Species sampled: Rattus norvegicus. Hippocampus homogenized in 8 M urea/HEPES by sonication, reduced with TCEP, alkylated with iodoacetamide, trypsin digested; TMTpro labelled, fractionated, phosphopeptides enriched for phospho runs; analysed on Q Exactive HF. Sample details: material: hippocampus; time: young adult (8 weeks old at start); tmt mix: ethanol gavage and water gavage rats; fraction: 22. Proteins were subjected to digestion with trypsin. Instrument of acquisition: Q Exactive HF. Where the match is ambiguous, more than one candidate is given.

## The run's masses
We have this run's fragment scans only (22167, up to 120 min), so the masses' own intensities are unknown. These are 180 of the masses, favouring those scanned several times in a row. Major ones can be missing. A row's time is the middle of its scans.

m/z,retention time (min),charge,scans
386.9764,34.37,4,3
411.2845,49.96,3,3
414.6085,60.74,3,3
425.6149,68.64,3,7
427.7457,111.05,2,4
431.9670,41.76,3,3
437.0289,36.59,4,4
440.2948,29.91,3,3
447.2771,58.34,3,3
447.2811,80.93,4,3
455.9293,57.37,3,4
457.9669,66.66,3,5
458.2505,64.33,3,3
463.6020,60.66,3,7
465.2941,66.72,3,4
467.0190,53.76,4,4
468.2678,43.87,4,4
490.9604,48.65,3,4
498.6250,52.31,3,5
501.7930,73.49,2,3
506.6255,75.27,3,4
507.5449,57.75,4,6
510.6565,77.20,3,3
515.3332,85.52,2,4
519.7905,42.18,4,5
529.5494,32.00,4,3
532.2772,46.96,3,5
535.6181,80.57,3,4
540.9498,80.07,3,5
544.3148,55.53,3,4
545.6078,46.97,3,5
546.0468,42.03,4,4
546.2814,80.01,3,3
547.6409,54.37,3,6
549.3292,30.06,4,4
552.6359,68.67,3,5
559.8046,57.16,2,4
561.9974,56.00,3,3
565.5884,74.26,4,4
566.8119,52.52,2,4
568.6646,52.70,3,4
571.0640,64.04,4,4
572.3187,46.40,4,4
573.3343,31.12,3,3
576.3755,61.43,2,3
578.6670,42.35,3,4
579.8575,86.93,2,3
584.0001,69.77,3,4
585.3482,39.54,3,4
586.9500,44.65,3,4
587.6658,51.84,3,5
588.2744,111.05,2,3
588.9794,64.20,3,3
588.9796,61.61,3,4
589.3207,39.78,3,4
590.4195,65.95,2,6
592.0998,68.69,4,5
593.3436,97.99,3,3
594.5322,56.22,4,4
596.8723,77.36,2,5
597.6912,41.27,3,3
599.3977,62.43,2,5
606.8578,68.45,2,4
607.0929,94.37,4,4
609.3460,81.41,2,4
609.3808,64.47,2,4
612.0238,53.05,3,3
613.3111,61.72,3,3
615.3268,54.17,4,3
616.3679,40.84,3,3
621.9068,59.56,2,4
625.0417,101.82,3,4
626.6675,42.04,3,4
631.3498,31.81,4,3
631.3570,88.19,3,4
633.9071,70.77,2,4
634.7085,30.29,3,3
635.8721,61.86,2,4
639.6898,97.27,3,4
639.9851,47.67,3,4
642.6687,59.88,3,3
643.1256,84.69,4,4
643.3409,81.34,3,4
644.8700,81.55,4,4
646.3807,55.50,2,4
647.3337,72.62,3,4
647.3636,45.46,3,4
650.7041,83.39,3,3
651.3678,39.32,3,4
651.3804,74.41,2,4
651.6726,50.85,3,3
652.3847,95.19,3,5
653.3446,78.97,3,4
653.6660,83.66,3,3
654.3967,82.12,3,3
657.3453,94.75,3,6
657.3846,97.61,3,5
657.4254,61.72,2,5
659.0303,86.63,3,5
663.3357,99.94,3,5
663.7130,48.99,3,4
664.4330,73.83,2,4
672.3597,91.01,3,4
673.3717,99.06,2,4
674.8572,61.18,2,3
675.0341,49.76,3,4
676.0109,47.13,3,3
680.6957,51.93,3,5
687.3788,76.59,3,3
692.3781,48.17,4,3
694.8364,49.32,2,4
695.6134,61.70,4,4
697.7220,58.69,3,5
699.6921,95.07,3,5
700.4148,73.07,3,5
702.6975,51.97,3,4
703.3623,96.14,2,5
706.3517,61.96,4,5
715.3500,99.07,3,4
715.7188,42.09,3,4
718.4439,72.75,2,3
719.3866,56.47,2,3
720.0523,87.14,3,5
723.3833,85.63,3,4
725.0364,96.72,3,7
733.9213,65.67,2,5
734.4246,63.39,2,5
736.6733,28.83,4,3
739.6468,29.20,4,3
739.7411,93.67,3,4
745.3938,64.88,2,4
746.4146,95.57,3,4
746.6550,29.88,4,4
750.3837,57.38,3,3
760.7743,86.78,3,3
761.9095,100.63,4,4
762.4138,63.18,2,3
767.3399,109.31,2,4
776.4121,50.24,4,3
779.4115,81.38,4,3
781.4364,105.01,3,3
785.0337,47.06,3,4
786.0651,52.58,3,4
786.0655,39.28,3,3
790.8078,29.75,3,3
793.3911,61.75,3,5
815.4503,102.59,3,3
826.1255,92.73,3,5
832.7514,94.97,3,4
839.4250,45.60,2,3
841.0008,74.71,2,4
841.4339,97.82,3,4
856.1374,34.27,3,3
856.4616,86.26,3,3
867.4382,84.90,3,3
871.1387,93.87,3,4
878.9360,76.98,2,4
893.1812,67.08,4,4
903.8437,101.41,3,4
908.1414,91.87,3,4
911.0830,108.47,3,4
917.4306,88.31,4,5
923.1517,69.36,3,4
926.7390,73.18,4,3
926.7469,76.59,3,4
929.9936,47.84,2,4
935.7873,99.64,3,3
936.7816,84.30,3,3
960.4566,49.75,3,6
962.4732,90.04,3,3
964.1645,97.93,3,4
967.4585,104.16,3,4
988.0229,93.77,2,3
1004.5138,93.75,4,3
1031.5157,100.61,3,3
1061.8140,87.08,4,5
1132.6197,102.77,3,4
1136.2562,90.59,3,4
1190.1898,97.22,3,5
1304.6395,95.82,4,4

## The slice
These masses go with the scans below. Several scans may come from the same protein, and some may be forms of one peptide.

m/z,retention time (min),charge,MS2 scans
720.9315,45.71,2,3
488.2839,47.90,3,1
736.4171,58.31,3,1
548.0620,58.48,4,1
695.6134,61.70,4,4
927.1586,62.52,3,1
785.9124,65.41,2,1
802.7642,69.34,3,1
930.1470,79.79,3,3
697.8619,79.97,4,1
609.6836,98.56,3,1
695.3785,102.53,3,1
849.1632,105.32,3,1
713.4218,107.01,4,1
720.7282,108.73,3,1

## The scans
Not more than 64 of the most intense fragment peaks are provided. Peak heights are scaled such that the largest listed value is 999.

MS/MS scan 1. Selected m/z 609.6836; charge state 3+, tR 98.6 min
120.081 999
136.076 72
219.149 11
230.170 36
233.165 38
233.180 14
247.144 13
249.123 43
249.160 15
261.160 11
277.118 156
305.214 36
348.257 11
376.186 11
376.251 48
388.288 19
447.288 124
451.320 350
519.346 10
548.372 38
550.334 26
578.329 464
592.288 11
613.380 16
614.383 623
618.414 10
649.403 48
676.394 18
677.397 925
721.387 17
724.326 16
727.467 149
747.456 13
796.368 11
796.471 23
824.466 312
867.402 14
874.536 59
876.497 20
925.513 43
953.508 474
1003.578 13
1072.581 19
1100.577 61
Explained peaks:
mz,ion
120.08,imm(F)
136.08,imm(Y)
219.15,int VF-CO
233.17,int FL-CO
247.14,int VF
249.12,int FE-CO
261.16,int FL
277.12,int FE
305.21,whole tag
348.26,a1
376.19,int VFE
376.25,b1
447.29,b2
451.32,y1
550.33,a3
578.33,b3
614.38,y2
649.40,a4
677.40,b4
727.47,y3
796.47,a5
824.47,b5
874.54,y4
925.51,a6
953.51,b6
1003.58,y5
1072.58,a7
1100.58,b7
Rank 1: [+304.2071]-AAMVFEFLYK[+304.2071] (99%)

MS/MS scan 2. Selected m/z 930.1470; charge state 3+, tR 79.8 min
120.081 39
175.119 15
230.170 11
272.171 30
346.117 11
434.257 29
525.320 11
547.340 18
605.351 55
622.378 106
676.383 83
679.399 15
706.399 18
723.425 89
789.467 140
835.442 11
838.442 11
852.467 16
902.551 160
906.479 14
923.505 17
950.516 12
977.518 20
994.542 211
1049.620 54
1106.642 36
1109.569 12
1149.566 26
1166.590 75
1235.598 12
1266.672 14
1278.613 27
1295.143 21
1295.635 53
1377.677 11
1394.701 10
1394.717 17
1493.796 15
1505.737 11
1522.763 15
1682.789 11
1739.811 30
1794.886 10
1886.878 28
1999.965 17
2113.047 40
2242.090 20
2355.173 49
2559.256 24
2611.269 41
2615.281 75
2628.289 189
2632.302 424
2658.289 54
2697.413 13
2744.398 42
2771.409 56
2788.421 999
Explained peaks:
mz,ion
120.08,imm(F)
175.12,y1
272.17,y2
346.12,int GC[+57.0215]Q
434.26,b1
525.32,y4
547.34,b2
605.35,y5-NH3
622.38,y5
676.38,b3
706.40,y6-NH3
723.43,y6
789.47,b4
835.44,y7-NH3
852.47,y7
902.55,b5
906.48,y8-NH3
923.51,y8
977.52,y9-NH3
994.54,y9
1049.62,b6
1106.64,b7
1109.57,y10
1149.57,y11-NH3
1166.59,y11
1266.67,b8
1278.61,y12-NH3
1295.64,y12
1394.70,y13
1394.72,b9
1493.80,b10
1505.74,y14-NH3
1522.76,y14
1682.79,y15
1739.81,y16
1794.89,b13
1886.88,y17
1999.97,y18
2113.05,y19
2242.09,y20
2355.17,y21
2788.42,prec
Rank 1: [+304.2071]-ELELLFGC[+57.0215]QVEGDAAETPPRPR (99%)

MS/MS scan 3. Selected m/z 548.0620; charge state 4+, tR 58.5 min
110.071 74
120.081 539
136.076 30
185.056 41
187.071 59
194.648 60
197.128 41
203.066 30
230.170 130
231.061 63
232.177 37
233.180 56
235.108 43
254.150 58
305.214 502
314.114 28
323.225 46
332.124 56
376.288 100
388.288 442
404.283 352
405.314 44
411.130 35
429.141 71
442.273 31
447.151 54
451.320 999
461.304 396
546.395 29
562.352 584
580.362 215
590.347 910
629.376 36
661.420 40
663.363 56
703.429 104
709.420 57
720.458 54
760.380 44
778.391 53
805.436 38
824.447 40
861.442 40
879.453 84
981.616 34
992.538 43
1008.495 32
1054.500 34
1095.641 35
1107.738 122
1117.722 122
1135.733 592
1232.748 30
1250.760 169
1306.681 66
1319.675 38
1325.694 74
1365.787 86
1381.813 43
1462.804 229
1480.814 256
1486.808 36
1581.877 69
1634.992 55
Explained peaks:
mz,ion
120.08,imm(F)
187.07,int GE
203.07,int DD-CO
231.06,int DD
305.21,whole tag
376.29,a1
404.28,b1
451.32,y1
461.30,b2
546.40,int LK[+304.2071]
562.35,a3
580.36,y2
590.35,b3
661.42,int LK[+304.2071]D
663.36,int K[+304.2071]DD
703.43,b4
709.42,y3-H2O
760.38,int K[+304.2071]DDD[-18.0106]
805.44,b9++
824.45,y4
861.44,b10-NH3++
1054.50,y6
1107.74,a5
1117.72,b5-H2O
1135.73,b5
1232.75,b6-H2O
1250.76,b6
1365.79,b7
1462.80,b8
1486.81,y7
1581.88,y8-H2O
Rank 1: [+304.2071]-VGELK[+304.2071]DDD[-18.0106]FEK[+304.2071] (50%); [+304.2071]-VGELK[+304.2071]DDDFE[-18.0106]K[+304.2071] (20%)
The site of the modification is ambiguous.

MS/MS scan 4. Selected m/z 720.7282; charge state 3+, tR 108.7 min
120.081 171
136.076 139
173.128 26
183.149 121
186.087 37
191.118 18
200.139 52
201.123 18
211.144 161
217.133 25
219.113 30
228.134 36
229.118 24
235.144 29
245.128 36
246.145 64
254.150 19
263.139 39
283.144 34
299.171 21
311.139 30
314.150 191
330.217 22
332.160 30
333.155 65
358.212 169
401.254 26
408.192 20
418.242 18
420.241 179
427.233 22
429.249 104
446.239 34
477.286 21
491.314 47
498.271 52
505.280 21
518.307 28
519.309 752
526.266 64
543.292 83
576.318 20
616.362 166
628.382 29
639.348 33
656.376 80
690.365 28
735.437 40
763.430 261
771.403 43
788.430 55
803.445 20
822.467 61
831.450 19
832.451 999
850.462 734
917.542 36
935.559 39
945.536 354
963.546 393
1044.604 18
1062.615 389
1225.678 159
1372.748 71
Explained peaks:
mz,ion
120.08,imm(F)
136.08,imm(Y)
173.13,int SI-CO
183.15,int PL-CO
186.09,int AN
191.12,int FA-CO
201.12,int SI
211.14,int PL
217.13,int PF-CO
219.11,int FA
228.13,y2-H2O
229.12,y2-NH3
235.14,int VY-CO
245.13,int PF
246.15,y2
263.14,int VY
283.14,int YF-CO
299.17,int ANL
311.14,int YF
314.15,int PFS-H2O
332.16,int PFS
333.16,int FAN
358.21,int FPL
408.19,int YFP
420.24,b1
429.25,int PLFA
446.24,int LFAN
491.31,a2
505.28,int FPLF
519.31,b2
543.29,int PLFAN
616.36,b3
656.38,int PLFANL
735.44,a4
763.43,b4
771.40,y7-NH3
788.43,y7
822.47,a5
832.45,b5-H2O
850.46,b5
945.54,b6-H2O
963.55,b6
1044.60,b7-H2O
1062.62,b7
1225.68,b8
1372.75,b9
Rank 1: [+304.2071]-DVPFSIVYFPLFANLN (99%)

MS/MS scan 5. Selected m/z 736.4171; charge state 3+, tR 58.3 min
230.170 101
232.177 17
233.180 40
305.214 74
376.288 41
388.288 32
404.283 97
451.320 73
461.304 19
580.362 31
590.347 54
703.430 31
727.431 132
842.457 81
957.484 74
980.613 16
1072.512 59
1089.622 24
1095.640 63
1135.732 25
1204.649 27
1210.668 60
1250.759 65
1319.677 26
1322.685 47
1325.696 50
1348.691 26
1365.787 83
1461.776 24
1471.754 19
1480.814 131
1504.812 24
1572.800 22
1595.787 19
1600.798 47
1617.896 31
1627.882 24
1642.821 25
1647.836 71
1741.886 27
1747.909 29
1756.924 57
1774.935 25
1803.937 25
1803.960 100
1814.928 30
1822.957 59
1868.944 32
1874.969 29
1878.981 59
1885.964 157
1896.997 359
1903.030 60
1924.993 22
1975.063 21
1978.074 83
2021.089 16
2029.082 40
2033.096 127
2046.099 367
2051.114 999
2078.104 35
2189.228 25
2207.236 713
Explained peaks:
mz,ion
305.21,whole tag
376.29,a1
404.28,b1
451.32,y1
461.30,b2
580.36,y2
590.35,b3
703.43,b4
727.43,y3
842.46,y4
957.48,y5
1072.51,y6
1135.73,b5
1250.76,b6
1365.79,b7
1480.81,b8
1504.81,y7
1617.90,y8
1627.88,b9
1756.92,b10
1803.96,y10
2207.24,prec
Rank 1: [+304.2071]-VGELK[+304.2071]DDDFEK[+304.2071] (99%)

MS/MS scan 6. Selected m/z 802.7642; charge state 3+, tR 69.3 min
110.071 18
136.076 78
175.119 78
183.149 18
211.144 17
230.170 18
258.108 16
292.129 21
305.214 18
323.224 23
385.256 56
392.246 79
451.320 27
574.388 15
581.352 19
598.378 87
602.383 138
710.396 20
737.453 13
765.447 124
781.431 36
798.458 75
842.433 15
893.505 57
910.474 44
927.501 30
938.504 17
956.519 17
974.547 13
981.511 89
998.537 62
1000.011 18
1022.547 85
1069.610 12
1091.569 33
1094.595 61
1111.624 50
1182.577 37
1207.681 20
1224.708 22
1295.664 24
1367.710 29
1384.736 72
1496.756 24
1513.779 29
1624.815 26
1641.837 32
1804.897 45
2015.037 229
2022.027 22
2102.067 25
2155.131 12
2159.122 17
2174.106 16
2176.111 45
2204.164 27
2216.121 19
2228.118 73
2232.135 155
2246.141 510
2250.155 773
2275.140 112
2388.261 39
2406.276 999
Explained peaks:
mz,ion
136.08,imm(Y)
175.12,y1
183.15,int PL-CO
211.14,int PL
258.11,int QE
292.13,int YQ
305.21,whole tag
385.26,y3
392.25,b1
574.39,a3
581.35,y5-NH3
598.38,y5
602.38,b3
710.40,y6-NH3
737.45,a4
765.45,b4
781.43,y7-NH3
798.46,y7
893.51,b5
910.47,y8-NH3
927.50,y8
981.51,y9-NH3
998.54,y9
1022.55,b6
1094.60,y10-NH3
1111.62,y10
1182.58,b7
1207.68,y11-NH3
1224.71,y11
1295.66,b8
1367.71,y12-NH3
1384.74,y12
1496.76,y13-NH3
1513.78,y13
1624.82,y14-NH3
1641.84,y14
1804.90,y15
2015.04,y17
2022.03,b15
2102.07,b16-NH3
2406.28,prec
Rank 1: [+304.2071]-SPLYQEC[+57.0215]LLAEAEGRPLR (99%)

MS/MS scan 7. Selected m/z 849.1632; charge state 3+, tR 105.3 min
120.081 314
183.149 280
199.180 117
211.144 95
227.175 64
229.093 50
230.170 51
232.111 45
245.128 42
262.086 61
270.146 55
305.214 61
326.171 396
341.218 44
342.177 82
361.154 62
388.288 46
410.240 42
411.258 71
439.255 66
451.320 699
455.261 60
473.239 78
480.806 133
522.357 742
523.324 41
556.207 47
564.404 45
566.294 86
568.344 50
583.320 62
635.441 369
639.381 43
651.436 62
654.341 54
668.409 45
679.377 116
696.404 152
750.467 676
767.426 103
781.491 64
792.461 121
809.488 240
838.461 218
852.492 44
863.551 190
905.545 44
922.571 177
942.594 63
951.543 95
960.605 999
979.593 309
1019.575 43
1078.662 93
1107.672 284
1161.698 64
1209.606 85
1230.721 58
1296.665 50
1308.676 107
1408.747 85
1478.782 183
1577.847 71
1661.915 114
Explained peaks:
mz,ion
120.08,imm(F)
183.15,int PI-CO
199.18,a2
211.14,int PI
227.18,b2
229.09,int NGG
245.13,int FP
262.09,int TC[+57.0215]
305.21,whole tag
326.17,int PID
341.22,b3
342.18,int INGG
361.15,int VTC[+57.0215]
439.26,int PIDL
451.32,y1
455.26,b5
473.24,int FPID
480.81,y6++
522.36,y2
568.34,b6
635.44,y3
639.38,b7
668.41,a8
679.38,b8-NH3
696.40,b8
750.47,y4
781.49,a9
792.46,b9-NH3
809.49,b9
863.55,y5
905.55,b10-NH3
922.57,b10
942.59,y6-H2O
960.61,y6
979.59,b11
1078.66,b12
1107.67,y7
1161.70,b13-H2O
Rank 1: LINGGIAGLIGVTC[+57.0215]VFPIDLAK[+304.2071] (99%)

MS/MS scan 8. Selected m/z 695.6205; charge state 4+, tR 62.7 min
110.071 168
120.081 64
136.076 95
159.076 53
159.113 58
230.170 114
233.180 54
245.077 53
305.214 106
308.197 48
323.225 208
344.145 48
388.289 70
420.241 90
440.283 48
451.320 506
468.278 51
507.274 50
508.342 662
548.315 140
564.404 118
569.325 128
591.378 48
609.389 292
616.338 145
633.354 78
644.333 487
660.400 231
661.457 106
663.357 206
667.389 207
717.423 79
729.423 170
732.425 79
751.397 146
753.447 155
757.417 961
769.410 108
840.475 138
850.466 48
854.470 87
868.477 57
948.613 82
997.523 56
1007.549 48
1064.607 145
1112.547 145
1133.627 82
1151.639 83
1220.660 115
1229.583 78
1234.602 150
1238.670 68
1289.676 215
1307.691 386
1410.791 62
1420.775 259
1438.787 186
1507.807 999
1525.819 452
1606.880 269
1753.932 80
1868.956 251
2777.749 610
Explained peaks:
mz,ion
110.07,imm(H)
159.08,int AS
245.08,int ED
305.21,whole tag
308.20,int LPP
344.15,int VED
420.24,b1
451.32,y1
507.27,b2
508.34,y2
591.38,y3-H2O
609.39,y3
616.34,a3
644.33,b3
663.36,b10++
729.42,a4
753.45,y5
757.42,b4
840.48,y6
854.47,b5
1064.61,b7
1133.63,b8-H2O
1151.64,b8
1220.66,b9-H2O
1238.67,b9
1307.69,b10-H2O
1410.79,a11
1420.78,b11-H2O
1438.79,b11
1507.81,b12-H2O
1525.82,b12
1606.88,b13-H2O
1753.93,b14
1868.96,b15
Rank 1: [+304.2071]-DSHLPPLSSSLSVEDASGSTGK[+304.2071] (99%)

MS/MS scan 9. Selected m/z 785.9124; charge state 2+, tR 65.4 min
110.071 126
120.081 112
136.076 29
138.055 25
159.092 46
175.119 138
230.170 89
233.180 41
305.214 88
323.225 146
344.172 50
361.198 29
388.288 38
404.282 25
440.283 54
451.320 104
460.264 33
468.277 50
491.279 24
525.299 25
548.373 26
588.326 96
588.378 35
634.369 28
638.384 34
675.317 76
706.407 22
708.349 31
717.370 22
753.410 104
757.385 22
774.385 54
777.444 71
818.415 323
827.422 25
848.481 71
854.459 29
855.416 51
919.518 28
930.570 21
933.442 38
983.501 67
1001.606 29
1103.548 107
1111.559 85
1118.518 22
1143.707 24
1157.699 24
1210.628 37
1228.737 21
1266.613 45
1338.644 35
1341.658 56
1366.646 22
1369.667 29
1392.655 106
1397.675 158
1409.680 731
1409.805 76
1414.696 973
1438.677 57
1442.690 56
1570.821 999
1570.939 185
Explained peaks:
mz,ion
136.08,imm(Y)
159.09,imm(W)
175.12,y1
305.21,whole tag
344.17,y2-NH3
361.20,y2
440.28,a1
460.26,y3
468.28,b1
525.30,b2
588.33,y4
638.38,b3
717.37,y5
753.41,b4
818.42,y6
854.46,b5
933.44,y7
983.50,b6
1103.55,y9
1111.56,b7
1210.63,b8
1570.82,prec
Rank 1: [+304.2071]-YGLDTEQVWR (99%)

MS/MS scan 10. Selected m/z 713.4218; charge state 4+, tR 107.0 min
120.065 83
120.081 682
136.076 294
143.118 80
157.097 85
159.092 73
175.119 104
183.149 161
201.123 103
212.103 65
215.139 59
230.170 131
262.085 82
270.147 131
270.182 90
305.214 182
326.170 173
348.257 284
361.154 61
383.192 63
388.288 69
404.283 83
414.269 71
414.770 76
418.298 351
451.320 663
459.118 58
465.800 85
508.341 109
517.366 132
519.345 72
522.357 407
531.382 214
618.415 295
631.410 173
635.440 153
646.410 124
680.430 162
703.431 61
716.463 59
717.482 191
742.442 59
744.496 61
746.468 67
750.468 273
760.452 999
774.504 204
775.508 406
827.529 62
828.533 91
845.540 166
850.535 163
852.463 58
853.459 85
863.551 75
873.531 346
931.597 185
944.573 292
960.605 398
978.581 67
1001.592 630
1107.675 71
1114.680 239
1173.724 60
Against scan 7, this peptide measures about 305.19 Da heavier. Shared peaks include scan 7's y1, y2, y3, y4, y5, y6 and y7. Shifted by that mass: scan 7's b3 to 646.41, b5 to 760.45, b6 to 873.53, b7 to 944.57, b8 to 1001.59.
Explained peaks:
mz,ion
120.08,imm(F)
157.10,int GV
201.12,int VT
262.09,int TC[+57.0215]
270.18,int IGV
305.21,whole tag
326.17,int PID
361.15,int VTC[+57.0215]
418.30,b1
451.32,y1
522.36,y2
531.38,b2
618.42,a3
635.44,y3
646.41,b3
703.43,b4
742.44,b5-H2O
750.47,y4
760.45,b5
845.54,y5-H2O
863.55,y5
873.53,b6
944.57,b7
960.61,y6
1001.59,b8
1107.68,y7
1114.68,b9
Rank 1: [+304.2071]-LIN[+0.9840]GGIAGLIGVTC[+57.0215]VFPIDLAK[+304.2071] (99%)

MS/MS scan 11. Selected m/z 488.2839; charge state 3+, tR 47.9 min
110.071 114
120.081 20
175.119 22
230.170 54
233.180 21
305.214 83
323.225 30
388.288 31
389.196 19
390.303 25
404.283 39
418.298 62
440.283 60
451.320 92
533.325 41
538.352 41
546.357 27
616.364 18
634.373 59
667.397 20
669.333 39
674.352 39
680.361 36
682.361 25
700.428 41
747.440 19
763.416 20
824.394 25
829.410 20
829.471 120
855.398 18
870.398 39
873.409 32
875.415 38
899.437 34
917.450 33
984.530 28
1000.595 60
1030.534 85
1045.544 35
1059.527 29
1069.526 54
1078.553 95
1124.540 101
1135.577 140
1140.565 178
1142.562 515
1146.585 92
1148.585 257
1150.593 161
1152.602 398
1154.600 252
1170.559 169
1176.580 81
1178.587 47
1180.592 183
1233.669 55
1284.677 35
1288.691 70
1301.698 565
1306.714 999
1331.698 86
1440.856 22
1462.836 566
Explained peaks: no ion series assigned
Rank 1: unidentified

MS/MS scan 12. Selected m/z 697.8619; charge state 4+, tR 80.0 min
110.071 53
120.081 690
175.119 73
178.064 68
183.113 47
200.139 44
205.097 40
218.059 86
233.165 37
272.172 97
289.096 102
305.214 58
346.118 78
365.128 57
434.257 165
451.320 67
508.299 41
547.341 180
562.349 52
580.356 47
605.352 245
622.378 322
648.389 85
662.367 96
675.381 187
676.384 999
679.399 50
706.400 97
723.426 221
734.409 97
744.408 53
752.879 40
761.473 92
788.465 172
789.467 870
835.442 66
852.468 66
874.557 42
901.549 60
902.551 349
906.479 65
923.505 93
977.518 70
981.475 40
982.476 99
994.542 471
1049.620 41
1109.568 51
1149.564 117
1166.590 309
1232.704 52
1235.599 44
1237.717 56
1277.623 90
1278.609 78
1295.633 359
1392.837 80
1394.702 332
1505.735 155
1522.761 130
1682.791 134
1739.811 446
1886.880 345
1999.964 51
The same neutral mass as scan 2, at another charge and at about the same time. The peaks in common include that scan's y11, y12, y13, y14, y15, y16, y17 and y18.
Explained peaks:
mz,ion
120.08,imm(F)
175.12,y1
205.10,int FG
218.06,int GC[+57.0215]
272.17,y2
289.10,int C[+57.0215]Q
305.21,whole tag
346.12,int GC[+57.0215]Q
365.13,int FGC[+57.0215]
434.26,b1
508.30,y4-NH3
547.34,b2
605.35,y5-NH3
622.38,y5
648.39,a3
676.38,b3
706.40,y6-NH3
723.43,y6
752.88,y14-H2O++
761.47,a4
789.47,b4
835.44,y7-NH3
852.47,y7
874.56,a5
902.55,b5
906.48,y8-NH3
923.51,y8
977.52,y9-NH3
994.54,y9
1049.62,b6
1109.57,y10
1149.56,y11-NH3
1166.59,y11
1277.62,y12-H2O
1278.61,y12-NH3
1295.63,y12
1394.70,y13
1505.74,y14-NH3
1522.76,y14
1682.79,y15
1739.81,y16
1886.88,y17
1999.96,y18
Rank 1: [+304.2071]-ELELLFGC[+57.0215]QVEGDAAETPPRPR (99%)

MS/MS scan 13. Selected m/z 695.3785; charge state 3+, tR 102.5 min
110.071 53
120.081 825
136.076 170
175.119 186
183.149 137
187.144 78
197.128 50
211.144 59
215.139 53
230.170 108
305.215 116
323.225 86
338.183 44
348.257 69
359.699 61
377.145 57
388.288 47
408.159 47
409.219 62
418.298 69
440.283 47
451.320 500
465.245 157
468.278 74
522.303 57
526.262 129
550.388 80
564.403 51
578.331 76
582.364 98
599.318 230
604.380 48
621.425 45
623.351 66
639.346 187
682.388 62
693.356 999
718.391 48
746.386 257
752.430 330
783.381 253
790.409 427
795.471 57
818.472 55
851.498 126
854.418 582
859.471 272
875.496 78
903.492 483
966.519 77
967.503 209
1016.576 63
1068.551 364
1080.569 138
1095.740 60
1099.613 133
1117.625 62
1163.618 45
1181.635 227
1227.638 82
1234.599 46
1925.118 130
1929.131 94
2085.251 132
Explained peaks:
mz,ion
136.08,imm(Y)
175.12,y1
183.15,int PI-CO
187.14,int LT-CO
197.13,int LT-H2O
211.14,int PI
215.14,int LT
305.22,whole tag
338.18,y2
409.22,y3
465.25,b1
522.30,y4
526.26,y9-NH3++
578.33,b2
623.35,y5
639.35,y11-NH3++
693.36,b3
783.38,y6
790.41,b4
854.42,y7
875.50,a5
903.49,b5
967.50,y8
1016.58,b6
1068.55,y9
1099.61,b7-H2O
1117.63,b7
1163.62,y10-H2O
1181.64,y10
Rank 1: [+304.2071]-C[+57.0215]LDPILTIAC[+57.0215]TLAYR (99%)

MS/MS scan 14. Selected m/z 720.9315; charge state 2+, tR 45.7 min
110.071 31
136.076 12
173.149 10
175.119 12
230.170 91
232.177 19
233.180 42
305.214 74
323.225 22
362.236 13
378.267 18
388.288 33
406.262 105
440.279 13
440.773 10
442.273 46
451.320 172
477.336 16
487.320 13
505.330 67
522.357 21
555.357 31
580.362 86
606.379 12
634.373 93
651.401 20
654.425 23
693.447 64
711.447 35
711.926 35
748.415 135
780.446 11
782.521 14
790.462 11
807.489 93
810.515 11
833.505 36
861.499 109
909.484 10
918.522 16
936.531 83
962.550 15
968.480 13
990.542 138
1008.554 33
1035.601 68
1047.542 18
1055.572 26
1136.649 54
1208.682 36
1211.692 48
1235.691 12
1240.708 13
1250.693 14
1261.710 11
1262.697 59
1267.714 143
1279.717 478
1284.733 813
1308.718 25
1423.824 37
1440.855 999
Explained peaks:
mz,ion
305.21,whole tag
378.27,a1
406.26,b1
451.32,y1
477.34,a2
487.32,b2-H2O
505.33,b2
580.36,y2
606.38,a3
634.37,b3
693.45,y3
711.93,prec-H2O++
748.42,b4
790.46,y4-NH3
807.49,y4
833.51,a5
861.50,b5
918.52,y5-H2O
936.53,y5
962.55,a6
990.54,b6
1035.60,y6
1440.86,prec
Rank 1: [+304.2071]-TVENLEK[+304.2071] (99%)

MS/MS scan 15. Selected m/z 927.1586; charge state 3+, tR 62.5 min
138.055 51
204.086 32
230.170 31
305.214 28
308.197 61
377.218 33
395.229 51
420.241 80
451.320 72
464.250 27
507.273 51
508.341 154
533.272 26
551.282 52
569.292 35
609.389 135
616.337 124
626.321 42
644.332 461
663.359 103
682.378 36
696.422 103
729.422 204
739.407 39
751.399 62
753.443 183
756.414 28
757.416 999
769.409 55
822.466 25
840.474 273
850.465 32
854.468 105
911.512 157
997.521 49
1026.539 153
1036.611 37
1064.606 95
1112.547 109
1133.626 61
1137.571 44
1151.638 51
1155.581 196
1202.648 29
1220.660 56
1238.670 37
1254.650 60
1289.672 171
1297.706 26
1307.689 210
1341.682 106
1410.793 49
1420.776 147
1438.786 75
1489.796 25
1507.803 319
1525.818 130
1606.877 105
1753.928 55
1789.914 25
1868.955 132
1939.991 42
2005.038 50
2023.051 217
The same neutral mass as scan 8, at another charge and at about the same time. Shared peaks include that scan's b12, b14, b15, y1, y2, y3, y5 and y6.
Explained peaks:
mz,ion
305.21,whole tag
308.20,int LPP
395.23,int PPLS
420.24,b1
451.32,y1
507.27,b2
508.34,y2
569.29,y9-H2O++
609.39,y3
616.34,a3
626.32,b3-H2O
644.33,b3
663.36,b10++
696.42,y4
729.42,a4
739.41,b4-H2O
753.44,y5
757.42,b4
822.47,y6-H2O
840.47,y6
854.47,b5
911.51,y7
1026.54,y8
1036.61,a7
1064.61,b7
1133.63,b8-H2O
1137.57,y9-H2O
1151.64,b8
1155.58,y9
1220.66,b9-H2O
1238.67,b9
1254.65,y10
1307.69,b10-H2O
1341.68,y11
1410.79,a11
1420.78,b11-H2O
1438.79,b11
1507.80,b12-H2O
1525.82,b12
1606.88,b13-H2O
1753.93,b14
1868.96,b15
1939.99,b16
2005.04,y18-H2O
2023.05,y18
Rank 1: [+304.2071]-DSHLPPLSSSLSVEDASGSTGK[+304.2071] (99%)

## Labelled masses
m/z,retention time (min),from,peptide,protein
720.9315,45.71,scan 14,[+304.2071]-TVENLEK[+304.2071],Nt5c2
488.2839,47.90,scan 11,unlabelled,-
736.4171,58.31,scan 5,[+304.2071]-VGELK[+304.2071]DDDFEK[+304.2071],Map2k1
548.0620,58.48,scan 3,[+304.2071]-VGELK[+304.2071]DDD[-18.0106]FEK[+304.2071] (uncertain),"Map2k1, if the peptide is right"
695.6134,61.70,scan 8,[+304.2071]-DSHLPPLSSSLSVEDASGSTGK[+304.2071],Rgs14
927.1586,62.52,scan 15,[+304.2071]-DSHLPPLSSSLSVEDASGSTGK[+304.2071],Rgs14
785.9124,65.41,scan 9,[+304.2071]-YGLDTEQVWR,Mios
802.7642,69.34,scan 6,[+304.2071]-SPLYQEC[+57.0215]LLAEAEGRPLR,Rgs14
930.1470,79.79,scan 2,[+304.2071]-ELELLFGC[+57.0215]QVEGDAAETPPRPR,Map2k1
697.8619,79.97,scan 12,[+304.2071]-ELELLFGC[+57.0215]QVEGDAAETPPRPR,Map2k1
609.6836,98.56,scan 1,[+304.2071]-AAMVFEFLYK[+304.2071],Ap2m1
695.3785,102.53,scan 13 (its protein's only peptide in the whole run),[+304.2071]-C[+57.0215]LDPILTIAC[+57.0215]TLAYR,Ythdc2 (rests on one peptide)
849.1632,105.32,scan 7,LINGGIAGLIGVTC[+57.0215]VFPIDLAK[+304.2071],Slc25a22
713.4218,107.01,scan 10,[+304.2071]-LIN[+0.9840]GGIAGLIGVTC[+57.0215]VFPIDLAK[+304.2071],Slc25a22
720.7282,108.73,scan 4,[+304.2071]-DVPFSIVYFPLFANLN,Slc25a22

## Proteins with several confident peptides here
- Scans 2, 5 and 12: 2 peptides of Dual specificity mitogen-activated protein kinase kinase 1 (Map2k1, Q01986). These scans cover residues 60-70 and 270-291 of its 393 residues. Scan 3 may belong here too.
- Scans 4, 7 and 10: 2 peptides of Mitochondrial glutamate carrier 1 (Slc25a22, A0A0G2K5L2). These scans cover residues 12-33 and 197-212 of its 323 residues.
- Scans 6, 8 and 15: 2 peptides of Regulator of G-protein signaling 14 (Rgs14, O08773). These scans cover residues 177-194 and 470-491 of its 544 residues.